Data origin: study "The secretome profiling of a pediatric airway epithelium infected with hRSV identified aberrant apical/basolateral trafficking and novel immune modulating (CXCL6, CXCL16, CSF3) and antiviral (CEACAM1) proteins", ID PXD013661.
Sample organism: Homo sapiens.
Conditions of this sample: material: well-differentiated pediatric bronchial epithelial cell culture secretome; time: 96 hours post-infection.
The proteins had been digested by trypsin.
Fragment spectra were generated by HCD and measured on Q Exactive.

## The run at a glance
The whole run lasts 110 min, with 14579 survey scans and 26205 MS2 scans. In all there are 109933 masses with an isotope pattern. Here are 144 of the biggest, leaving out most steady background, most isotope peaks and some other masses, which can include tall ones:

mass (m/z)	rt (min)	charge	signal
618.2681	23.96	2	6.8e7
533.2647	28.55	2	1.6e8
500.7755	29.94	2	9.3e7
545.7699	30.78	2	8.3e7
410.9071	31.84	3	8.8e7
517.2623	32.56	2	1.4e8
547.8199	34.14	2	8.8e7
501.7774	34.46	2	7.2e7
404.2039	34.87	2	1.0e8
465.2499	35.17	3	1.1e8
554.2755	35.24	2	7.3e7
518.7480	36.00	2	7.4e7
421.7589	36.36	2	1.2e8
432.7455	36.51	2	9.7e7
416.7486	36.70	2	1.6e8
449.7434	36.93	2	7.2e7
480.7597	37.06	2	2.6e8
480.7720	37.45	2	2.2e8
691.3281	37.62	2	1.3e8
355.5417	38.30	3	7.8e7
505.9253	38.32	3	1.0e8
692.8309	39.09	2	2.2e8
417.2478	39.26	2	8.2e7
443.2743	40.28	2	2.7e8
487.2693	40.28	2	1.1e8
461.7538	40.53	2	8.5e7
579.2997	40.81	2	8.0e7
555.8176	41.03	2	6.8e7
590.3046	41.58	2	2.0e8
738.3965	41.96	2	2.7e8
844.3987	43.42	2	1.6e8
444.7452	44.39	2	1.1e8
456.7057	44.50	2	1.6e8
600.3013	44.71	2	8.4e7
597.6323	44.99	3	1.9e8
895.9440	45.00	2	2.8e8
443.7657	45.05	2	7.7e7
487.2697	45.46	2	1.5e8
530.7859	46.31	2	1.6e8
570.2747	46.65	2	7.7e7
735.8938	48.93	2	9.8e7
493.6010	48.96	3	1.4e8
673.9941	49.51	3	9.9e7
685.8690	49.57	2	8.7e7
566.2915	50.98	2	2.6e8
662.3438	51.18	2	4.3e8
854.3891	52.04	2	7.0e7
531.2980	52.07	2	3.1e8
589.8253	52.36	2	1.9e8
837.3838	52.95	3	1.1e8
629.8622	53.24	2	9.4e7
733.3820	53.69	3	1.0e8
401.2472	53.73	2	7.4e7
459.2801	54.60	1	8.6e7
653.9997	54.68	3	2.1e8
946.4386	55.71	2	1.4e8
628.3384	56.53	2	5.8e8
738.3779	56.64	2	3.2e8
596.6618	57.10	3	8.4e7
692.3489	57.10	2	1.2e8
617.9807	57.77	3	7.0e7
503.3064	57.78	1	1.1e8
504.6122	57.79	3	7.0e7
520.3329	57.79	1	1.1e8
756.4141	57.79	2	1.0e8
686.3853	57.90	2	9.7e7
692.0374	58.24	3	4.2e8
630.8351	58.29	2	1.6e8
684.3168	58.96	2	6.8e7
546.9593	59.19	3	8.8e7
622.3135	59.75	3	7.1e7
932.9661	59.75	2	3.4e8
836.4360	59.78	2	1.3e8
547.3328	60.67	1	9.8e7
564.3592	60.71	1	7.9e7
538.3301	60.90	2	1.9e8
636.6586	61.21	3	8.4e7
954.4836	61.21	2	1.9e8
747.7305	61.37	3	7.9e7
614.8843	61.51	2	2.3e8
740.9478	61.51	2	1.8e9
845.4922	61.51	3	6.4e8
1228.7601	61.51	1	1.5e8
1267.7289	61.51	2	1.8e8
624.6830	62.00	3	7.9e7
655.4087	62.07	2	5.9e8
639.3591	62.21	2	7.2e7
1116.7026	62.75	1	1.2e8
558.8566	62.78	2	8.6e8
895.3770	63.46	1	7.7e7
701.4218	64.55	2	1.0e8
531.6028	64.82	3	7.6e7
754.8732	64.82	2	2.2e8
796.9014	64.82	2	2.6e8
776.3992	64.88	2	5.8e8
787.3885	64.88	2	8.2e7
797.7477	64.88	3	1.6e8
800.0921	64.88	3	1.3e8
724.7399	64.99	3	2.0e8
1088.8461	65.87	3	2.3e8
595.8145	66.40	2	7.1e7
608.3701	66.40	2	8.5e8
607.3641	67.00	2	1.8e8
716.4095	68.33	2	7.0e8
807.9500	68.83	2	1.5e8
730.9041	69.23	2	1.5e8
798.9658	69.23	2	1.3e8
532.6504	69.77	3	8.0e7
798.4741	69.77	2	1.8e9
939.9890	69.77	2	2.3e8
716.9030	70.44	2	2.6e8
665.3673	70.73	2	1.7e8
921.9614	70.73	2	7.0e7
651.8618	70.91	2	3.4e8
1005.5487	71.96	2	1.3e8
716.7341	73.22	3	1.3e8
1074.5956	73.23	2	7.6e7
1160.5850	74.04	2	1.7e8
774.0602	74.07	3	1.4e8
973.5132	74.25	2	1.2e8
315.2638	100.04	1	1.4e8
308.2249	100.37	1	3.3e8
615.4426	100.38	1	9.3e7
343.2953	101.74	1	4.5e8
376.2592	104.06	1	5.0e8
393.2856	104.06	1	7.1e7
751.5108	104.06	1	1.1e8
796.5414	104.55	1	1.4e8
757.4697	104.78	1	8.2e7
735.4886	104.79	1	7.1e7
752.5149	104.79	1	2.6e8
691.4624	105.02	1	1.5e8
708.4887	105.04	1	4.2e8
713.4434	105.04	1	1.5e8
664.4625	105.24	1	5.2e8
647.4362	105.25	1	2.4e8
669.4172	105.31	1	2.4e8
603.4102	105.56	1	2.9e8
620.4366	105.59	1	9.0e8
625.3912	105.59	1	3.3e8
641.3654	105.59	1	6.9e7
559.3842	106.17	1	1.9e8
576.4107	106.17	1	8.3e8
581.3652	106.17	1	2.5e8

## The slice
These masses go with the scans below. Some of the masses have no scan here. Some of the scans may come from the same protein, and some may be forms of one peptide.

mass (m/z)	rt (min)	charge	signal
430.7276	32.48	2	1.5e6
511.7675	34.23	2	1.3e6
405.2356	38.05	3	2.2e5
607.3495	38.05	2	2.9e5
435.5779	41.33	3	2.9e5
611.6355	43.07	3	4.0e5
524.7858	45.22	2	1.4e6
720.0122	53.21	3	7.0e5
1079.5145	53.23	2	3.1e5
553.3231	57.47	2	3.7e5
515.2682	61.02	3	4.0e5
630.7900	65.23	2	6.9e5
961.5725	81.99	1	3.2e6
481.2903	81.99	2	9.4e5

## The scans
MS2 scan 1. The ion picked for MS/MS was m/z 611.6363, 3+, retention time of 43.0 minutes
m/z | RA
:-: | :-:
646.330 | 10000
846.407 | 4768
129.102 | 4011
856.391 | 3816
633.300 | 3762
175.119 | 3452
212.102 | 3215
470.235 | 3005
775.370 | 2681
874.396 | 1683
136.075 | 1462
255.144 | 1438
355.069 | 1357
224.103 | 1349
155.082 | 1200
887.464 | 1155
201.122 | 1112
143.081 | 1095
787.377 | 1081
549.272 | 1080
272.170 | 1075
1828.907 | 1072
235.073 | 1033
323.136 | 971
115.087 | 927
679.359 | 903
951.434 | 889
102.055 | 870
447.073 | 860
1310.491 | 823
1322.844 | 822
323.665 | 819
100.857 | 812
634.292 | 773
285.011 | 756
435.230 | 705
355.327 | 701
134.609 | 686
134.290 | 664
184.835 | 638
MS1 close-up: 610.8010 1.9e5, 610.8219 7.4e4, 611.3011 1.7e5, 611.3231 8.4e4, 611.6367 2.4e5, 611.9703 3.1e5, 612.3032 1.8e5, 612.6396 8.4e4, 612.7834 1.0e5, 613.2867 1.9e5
Matched peaks: 646.330 = y5+, 846.407 = y7+, 856.391 = b8-H2O+, 633.300 = b5+, 175.119 = y1+, 212.102 = internal-PN, 470.235 = b4+, 775.370 = y6+, 874.396 = b8+, 136.075 = imm(Y), 255.144 = y2-NH3+, 155.082 = internal-PG, 201.122 = internal-SL, 787.377 = b7+, 549.272 = y4+, 272.170 = y2+, 102.055 = imm(E), 323.665 = y5++, 634.292 = b12-NH3++, 435.230 = y3+
Sequences that fit:
1) TRPDYPGSLAEPNYPR: 0.99
Protein: Transmembrane channel-like protein 5 (TMC5, Q6UXY8)

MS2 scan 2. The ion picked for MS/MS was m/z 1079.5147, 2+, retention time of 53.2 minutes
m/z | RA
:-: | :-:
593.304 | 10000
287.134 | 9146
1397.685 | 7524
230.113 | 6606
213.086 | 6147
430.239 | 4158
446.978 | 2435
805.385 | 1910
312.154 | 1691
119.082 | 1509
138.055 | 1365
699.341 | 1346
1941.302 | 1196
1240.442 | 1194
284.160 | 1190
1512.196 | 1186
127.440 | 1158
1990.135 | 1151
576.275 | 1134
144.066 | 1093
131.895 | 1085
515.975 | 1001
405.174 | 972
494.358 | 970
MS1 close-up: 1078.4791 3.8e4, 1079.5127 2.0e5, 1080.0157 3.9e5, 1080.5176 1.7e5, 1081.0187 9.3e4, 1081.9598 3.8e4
Matched peaks: 593.304 = y5+, 287.134 = b3+, 1397.685 = y13+, 230.113 = b2+, 213.086 = b2-NH3+, 430.239 = y4+, 805.385 = y7+, 312.154 = internal-PDV, 699.341 = y13++, 576.275 = y5-NH3+
Sequences that fit:
1) TQGYPDVPGPLNNPDYPGTR: 0.90
Protein: Transmembrane channel-like protein 5 (TMC5, Q6UXY8)

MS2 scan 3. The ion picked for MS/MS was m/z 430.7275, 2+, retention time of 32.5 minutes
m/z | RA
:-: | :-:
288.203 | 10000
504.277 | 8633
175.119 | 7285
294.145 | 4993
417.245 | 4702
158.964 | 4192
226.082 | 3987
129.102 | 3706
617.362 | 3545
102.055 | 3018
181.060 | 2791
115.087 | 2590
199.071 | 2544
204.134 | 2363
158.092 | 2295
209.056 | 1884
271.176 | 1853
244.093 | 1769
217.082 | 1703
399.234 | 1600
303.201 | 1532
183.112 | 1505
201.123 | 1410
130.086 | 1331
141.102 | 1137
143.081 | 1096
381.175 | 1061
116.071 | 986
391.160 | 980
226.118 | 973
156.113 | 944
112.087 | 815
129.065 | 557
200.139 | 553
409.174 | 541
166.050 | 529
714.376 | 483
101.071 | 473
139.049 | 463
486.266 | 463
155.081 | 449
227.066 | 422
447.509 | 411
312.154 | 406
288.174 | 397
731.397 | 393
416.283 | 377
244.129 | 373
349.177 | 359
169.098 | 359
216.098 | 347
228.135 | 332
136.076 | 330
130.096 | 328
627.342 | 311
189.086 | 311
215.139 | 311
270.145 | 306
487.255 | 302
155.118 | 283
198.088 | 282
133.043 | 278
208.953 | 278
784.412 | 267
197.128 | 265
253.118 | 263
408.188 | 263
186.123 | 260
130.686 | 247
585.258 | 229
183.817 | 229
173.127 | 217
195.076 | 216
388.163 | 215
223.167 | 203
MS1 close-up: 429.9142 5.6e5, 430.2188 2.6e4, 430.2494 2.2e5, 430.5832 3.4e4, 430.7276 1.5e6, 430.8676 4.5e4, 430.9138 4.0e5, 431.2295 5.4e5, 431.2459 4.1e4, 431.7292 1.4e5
Matched peaks: 288.203 = y2+, 504.277 = y4+, 175.119 = y1+, 417.245 = y3+, 226.082 = b2-H2O+, 617.362 = y5+, 102.055 = a1+, 199.071 = internal-SE-H2O, 158.092 = y1-NH3+, 271.176 = y2-NH3+, 244.093 = b2+, 217.082 = internal-SE, 399.234 = y3-H2O+, 183.112 = internal-LS-H2O, 201.123 = internal-LS, 112.087 = imm(R-NH3), 200.139 = internal-NL-CO, 714.376 = y6-NH3+, 486.266 = y4-H2O+, 227.066 = b2-NH3+, 244.129 = y4-NH3++, 216.098 = a2+, 228.135 = internal-NL, 189.086 = internal-SE-CO, 487.255 = y4-NH3+, 173.127 = internal-LS-CO
Sequences that fit:
1) ENLSELR: 0.99
Protein: Transmembrane channel-like protein 5 (TMC5, Q6UXY8)

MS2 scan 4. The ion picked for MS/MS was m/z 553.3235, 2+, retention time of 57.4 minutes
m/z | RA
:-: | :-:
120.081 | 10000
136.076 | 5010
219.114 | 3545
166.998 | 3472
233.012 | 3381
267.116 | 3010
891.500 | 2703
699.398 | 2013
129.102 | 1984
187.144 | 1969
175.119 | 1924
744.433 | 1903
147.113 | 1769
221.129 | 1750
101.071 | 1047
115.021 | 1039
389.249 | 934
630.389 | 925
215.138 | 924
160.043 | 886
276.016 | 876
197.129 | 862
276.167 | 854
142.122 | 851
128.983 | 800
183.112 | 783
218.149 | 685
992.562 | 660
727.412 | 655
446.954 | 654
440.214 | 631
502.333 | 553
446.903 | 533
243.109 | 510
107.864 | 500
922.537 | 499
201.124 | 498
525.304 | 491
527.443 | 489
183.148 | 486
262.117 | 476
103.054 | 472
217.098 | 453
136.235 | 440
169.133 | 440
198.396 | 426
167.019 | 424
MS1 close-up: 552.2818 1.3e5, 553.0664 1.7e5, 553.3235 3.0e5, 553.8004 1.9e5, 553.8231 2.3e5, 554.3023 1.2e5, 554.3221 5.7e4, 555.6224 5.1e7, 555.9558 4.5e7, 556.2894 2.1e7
Matched peaks: 120.081 = imm(F), 891.500 = y7+, 187.144 = a2+, 175.119 = y1+, 744.433 = y6+, 101.071 = imm(Q), 389.249 = y3+, 630.389 = y5+, 215.138 = b2+, 197.129 = b2-H2O+, 276.167 = y2+, 727.412 = y6-NH3+, 502.333 = y4+
Sequences that fit:
1) LTFNQLLTR: 0.99
Protein: Transmembrane channel-like protein 5 (TMC5, Q6UXY8)

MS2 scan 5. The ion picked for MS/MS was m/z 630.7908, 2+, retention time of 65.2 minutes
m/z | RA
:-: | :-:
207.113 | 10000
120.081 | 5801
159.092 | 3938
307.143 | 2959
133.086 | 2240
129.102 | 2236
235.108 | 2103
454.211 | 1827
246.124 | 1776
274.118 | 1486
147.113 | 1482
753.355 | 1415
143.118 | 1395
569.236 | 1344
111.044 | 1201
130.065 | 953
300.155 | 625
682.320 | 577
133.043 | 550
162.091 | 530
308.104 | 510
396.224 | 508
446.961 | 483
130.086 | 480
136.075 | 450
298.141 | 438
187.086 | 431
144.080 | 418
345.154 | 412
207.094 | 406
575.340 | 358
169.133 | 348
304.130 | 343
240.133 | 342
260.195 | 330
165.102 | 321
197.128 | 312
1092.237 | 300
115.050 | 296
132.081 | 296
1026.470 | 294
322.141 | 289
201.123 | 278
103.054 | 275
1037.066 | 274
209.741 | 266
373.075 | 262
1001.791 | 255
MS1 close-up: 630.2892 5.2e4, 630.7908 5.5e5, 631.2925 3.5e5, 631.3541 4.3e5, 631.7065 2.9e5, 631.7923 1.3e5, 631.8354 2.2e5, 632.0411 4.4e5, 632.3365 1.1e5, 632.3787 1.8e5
Matched peaks: 207.113 = a2+, 120.081 = imm(F), 159.092 = imm(W), 307.143 = y2+, 129.102 = y1-H2O+, 235.108 = b2+, 454.211 = y3+, 246.124 = internal-SW-CO, 274.118 = internal-SW, 147.113 = y1+, 753.355 = y6+, 569.236 = y4+, 300.155 = internal-ALD, 682.320 = y5+, 133.043 = imm(C(cam)), 308.104 = internal-FC(+57.02), 130.086 = y1-NH3+, 345.154 = internal-SWA, 304.130 = b3-H2O+, 1026.470 = y8+, 322.141 = b3+
Sequences that fit:
1) SFSWALDFC(+57.02)K: 0.99
Protein: 3-galactosyl-N-acetylglucosaminide 4-alpha-L-fucosyltransferase FUT3 (FUT3, P21217)

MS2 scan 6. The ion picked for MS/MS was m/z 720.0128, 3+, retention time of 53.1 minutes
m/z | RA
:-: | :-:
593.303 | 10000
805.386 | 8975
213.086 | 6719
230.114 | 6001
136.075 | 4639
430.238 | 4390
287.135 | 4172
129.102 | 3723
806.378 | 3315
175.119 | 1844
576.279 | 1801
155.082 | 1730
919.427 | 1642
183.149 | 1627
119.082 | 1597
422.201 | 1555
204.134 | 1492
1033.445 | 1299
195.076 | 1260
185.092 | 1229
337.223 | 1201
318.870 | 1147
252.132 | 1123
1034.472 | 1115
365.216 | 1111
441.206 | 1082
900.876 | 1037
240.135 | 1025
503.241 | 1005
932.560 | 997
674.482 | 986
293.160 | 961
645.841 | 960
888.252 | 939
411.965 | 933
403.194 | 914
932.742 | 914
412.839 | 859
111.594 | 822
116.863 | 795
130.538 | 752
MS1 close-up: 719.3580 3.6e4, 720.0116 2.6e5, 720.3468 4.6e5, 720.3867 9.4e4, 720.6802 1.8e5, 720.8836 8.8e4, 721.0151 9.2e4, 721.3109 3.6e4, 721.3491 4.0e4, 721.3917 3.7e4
The same neutral mass as scan 2, at another charge and at about the same time. Shared peaks include that scan's b2+, b3+, y4+, y5+ and y7+.
Matched peaks: 593.303 = y5+, 805.386 = y7+, 213.086 = b2-NH3+, 230.114 = b2+, 136.075 = imm(Y), 430.238 = y4+, 287.135 = b3+, 175.119 = y1+, 576.279 = y5-NH3+, 155.082 = internal-PG, 919.427 = y8+, 252.132 = internal-PGP, 365.216 = internal-PGPL, 403.194 = y7++
Sequences that fit:
1) TQGYPDVPGPLNNPDYPGTR: 0.90
Protein: Transmembrane channel-like protein 5 (TMC5, Q6UXY8)

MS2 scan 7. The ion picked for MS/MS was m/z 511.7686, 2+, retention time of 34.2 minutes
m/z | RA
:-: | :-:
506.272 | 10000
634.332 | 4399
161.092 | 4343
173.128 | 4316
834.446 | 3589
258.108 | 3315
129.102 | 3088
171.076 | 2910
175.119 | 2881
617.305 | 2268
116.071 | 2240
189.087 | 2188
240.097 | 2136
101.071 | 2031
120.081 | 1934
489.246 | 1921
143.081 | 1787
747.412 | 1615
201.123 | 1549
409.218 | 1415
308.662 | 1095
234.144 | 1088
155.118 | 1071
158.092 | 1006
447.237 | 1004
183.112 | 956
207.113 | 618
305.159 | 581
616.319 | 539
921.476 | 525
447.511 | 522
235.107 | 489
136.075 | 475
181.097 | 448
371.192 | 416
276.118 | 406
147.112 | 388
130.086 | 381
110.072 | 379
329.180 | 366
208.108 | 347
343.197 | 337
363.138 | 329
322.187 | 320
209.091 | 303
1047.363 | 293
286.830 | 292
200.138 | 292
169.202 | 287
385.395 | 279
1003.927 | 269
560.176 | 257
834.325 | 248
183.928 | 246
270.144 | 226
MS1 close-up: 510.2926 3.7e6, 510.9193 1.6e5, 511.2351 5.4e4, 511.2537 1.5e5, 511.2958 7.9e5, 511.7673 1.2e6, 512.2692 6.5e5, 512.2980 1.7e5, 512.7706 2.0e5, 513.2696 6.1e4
Matched peaks: 506.272 = y4+, 634.332 = y5+, 161.092 = a2+, 173.128 = internal-SI-CO, 834.446 = y7+, 258.108 = b3-H2O+, 171.076 = b2-H2O+, 175.119 = y1+, 617.305 = y5-NH3+, 189.087 = b2+, 101.071 = imm(Q), 120.081 = imm(F), 489.246 = y4-NH3+, 747.412 = y6+, 201.123 = internal-SI, 409.218 = y3+, 308.662 = y5-H2O++, 158.092 = y1-NH3+, 183.112 = internal-SI-H2O, 207.113 = internal-SF-CO, 305.159 = y2-NH3+, 616.319 = y5-H2O+, 921.476 = y8+, 235.107 = internal-SF, 371.192 = b4-H2O+, 276.118 = b3+, 329.180 = internal-SIQ, 322.187 = y2+
Sequences that fit:
1) TSSIQPSFR: 0.99
Protein: Transmembrane channel-like protein 5 (TMC5, Q6UXY8)

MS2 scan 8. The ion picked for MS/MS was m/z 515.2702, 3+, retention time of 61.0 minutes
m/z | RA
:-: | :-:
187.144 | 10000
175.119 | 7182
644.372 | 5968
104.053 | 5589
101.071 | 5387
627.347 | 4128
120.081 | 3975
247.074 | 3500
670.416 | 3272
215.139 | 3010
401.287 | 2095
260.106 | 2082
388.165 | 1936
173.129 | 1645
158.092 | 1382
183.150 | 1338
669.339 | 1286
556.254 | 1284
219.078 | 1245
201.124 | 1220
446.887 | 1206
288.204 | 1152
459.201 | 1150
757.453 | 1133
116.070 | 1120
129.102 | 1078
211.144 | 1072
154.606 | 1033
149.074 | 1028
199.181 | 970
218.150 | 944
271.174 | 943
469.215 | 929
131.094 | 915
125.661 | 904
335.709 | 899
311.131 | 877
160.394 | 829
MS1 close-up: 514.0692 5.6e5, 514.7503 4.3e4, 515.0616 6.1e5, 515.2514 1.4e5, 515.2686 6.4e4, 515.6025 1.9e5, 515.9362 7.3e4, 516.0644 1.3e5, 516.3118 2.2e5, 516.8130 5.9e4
Matched peaks: 175.119 = y1+, 644.372 = y5+, 104.053 = imm(M), 101.071 = imm(Q), 627.347 = y5-NH3+, 401.287 = y3+, 260.106 = b2+, 388.165 = b3+, 158.092 = y1-NH3+, 288.204 = y2+, 459.201 = b4+, 757.453 = y6+, 271.174 = y2-NH3+
Sequences that fit:
1) MQQAEQALQDILR: 0.99
Protein: Laminin subunit gamma-2 (LAMC2, Q13753)

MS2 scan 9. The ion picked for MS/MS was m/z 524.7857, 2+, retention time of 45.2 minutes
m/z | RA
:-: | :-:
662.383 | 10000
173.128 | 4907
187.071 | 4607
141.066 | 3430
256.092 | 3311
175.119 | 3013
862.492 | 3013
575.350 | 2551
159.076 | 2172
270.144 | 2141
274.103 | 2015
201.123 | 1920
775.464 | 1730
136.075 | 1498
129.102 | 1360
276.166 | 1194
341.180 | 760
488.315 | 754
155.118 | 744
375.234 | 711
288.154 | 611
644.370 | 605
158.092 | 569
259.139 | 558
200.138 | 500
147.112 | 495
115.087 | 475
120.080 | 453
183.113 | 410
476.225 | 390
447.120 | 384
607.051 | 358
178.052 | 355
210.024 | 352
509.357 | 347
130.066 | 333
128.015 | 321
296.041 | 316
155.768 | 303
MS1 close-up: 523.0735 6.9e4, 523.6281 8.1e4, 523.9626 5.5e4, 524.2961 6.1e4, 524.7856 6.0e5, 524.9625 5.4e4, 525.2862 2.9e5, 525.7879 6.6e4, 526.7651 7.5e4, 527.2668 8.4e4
Matched peaks: 662.383 = y6+, 173.128 = internal-SL-CO, 187.071 = b2+, 256.092 = b3-H2O+, 175.119 = y1+, 862.492 = y8+, 575.350 = y5+, 159.076 = a2+, 270.144 = internal-SLS-H2O, 274.103 = b3+, 201.123 = internal-SL, 775.464 = y7+, 276.166 = y2+, 488.315 = y4+, 375.234 = y3+, 288.154 = internal-SLS, 644.370 = y6-H2O+, 158.092 = y1-NH3+, 259.139 = y2-NH3+, 183.113 = internal-SL-H2O
Sequences that fit:
1) ADSLSSLVTR: 0.99
Protein: Laminin subunit gamma-2 (LAMC2, Q13753)

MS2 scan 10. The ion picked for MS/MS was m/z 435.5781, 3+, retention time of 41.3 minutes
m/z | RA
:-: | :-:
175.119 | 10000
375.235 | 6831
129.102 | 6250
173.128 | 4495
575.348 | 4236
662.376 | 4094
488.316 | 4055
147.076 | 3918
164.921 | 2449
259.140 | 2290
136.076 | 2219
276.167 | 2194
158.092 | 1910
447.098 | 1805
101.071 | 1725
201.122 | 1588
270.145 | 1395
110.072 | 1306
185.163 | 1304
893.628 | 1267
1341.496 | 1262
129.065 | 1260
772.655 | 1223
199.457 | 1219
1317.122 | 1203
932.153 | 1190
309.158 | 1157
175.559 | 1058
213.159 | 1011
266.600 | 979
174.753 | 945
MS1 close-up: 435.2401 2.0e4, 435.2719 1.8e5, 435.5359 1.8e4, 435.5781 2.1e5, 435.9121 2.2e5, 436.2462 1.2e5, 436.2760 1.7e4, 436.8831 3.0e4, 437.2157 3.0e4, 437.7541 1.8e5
Relative to scan 9, this peptide measures about 256.16 Da heavier. The peaks in common include scan 9's y1+, y2+, y3+, y4+, y5+ and y6+.
Matched peaks: 175.119 = y1+, 375.235 = y3+, 173.128 = internal-SL-CO, 575.348 = y5+, 662.376 = y6+, 488.316 = y4+, 259.140 = y2-NH3+, 276.167 = y2+, 158.092 = y1-NH3+, 101.071 = a1+, 201.122 = internal-SL, 185.163 = internal-LV-CO, 213.159 = internal-LV
Sequences that fit:
1) QKADSLSSLVTR: 0.99
Protein: Laminin subunit gamma-2 (LAMC2, Q13753)

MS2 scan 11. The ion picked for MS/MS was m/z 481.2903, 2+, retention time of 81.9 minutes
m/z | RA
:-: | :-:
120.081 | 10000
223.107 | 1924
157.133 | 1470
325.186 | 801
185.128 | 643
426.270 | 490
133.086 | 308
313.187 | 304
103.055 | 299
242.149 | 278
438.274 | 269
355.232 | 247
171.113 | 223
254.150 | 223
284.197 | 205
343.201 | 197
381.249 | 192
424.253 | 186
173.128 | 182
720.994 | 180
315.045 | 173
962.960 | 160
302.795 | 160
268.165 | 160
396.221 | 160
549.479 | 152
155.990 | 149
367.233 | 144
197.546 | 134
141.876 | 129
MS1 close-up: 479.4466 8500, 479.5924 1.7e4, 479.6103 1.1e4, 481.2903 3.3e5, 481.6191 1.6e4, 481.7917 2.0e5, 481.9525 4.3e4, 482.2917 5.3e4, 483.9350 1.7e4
Matched peaks: 120.081 = imm(F), 223.107 = y2+, 157.133 = a2+, 185.128 = b2+, 426.270 = b5+, 242.149 = internal-LGA, 355.232 = b4+, 171.113 = internal-LG, 284.197 = internal-LLG
Sequences that fit:
1) ALLGALTVFG: 0.90
Protein: Secretoglobin family 3A member 1 (SCGB3A1, Q96QR1)

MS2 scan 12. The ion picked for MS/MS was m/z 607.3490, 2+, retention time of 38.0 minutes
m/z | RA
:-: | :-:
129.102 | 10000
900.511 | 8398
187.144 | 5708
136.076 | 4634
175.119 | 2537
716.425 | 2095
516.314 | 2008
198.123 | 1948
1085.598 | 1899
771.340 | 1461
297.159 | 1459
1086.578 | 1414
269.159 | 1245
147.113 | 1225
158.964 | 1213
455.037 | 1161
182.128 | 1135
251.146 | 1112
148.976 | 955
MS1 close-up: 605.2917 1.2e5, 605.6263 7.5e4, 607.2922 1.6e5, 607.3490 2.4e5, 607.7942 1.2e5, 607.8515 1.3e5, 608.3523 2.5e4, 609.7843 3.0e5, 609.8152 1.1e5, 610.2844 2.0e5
Matched peaks: 900.511 = y8+, 175.119 = y1+, 716.425 = y6+, 516.314 = y4+, 1085.598 = y10+, 297.159 = b3-NH3+, 182.128 = b2-H2O+
Sequences that fit:
1) KANPSSLVLER: 0.99
Protein: Transmembrane channel-like protein 5 (TMC5, Q6UXY8)

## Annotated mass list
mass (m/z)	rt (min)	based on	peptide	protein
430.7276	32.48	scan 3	ENLSELR	TMC5
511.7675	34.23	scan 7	TSSIQPSFR	TMC5
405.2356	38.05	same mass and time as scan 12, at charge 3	KANPSSLVLER	TMC5
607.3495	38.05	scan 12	KANPSSLVLER	TMC5
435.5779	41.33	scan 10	QKADSLSSLVTR	LAMC2
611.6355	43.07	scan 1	TRPDYPGSLAEPNYPR	TMC5
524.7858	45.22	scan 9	ADSLSSLVTR	LAMC2
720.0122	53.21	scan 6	TQGYPDVPGPLNNPDYPGTR	TMC5
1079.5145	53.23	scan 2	TQGYPDVPGPLNNPDYPGTR	TMC5
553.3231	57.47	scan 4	LTFNQLLTR	TMC5
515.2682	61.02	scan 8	MQQAEQALQDILR	LAMC2
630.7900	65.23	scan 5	SFSWALDFC(+57.02)K	FUT3
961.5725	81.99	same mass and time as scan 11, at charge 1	ALLGALTVFG	SCGB3A1
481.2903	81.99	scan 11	ALLGALTVFG	SCGB3A1

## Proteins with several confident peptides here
- Scans 1, 2, 3, 4, 6, 7 and 12: 6 peptides of Transmembrane channel-like protein 5 (TMC5, Q6UXY8). These scans cover residues 32-51, 61-76, 268-276, 595-601, 607-615 and 963-973 of its 1006 residues.
- Scans 8, 9 and 10: 3 peptides of Laminin subunit gamma-2 (LAMC2, Q13753). These scans cover residues 653-665 and 876-887 of its 1193 residues.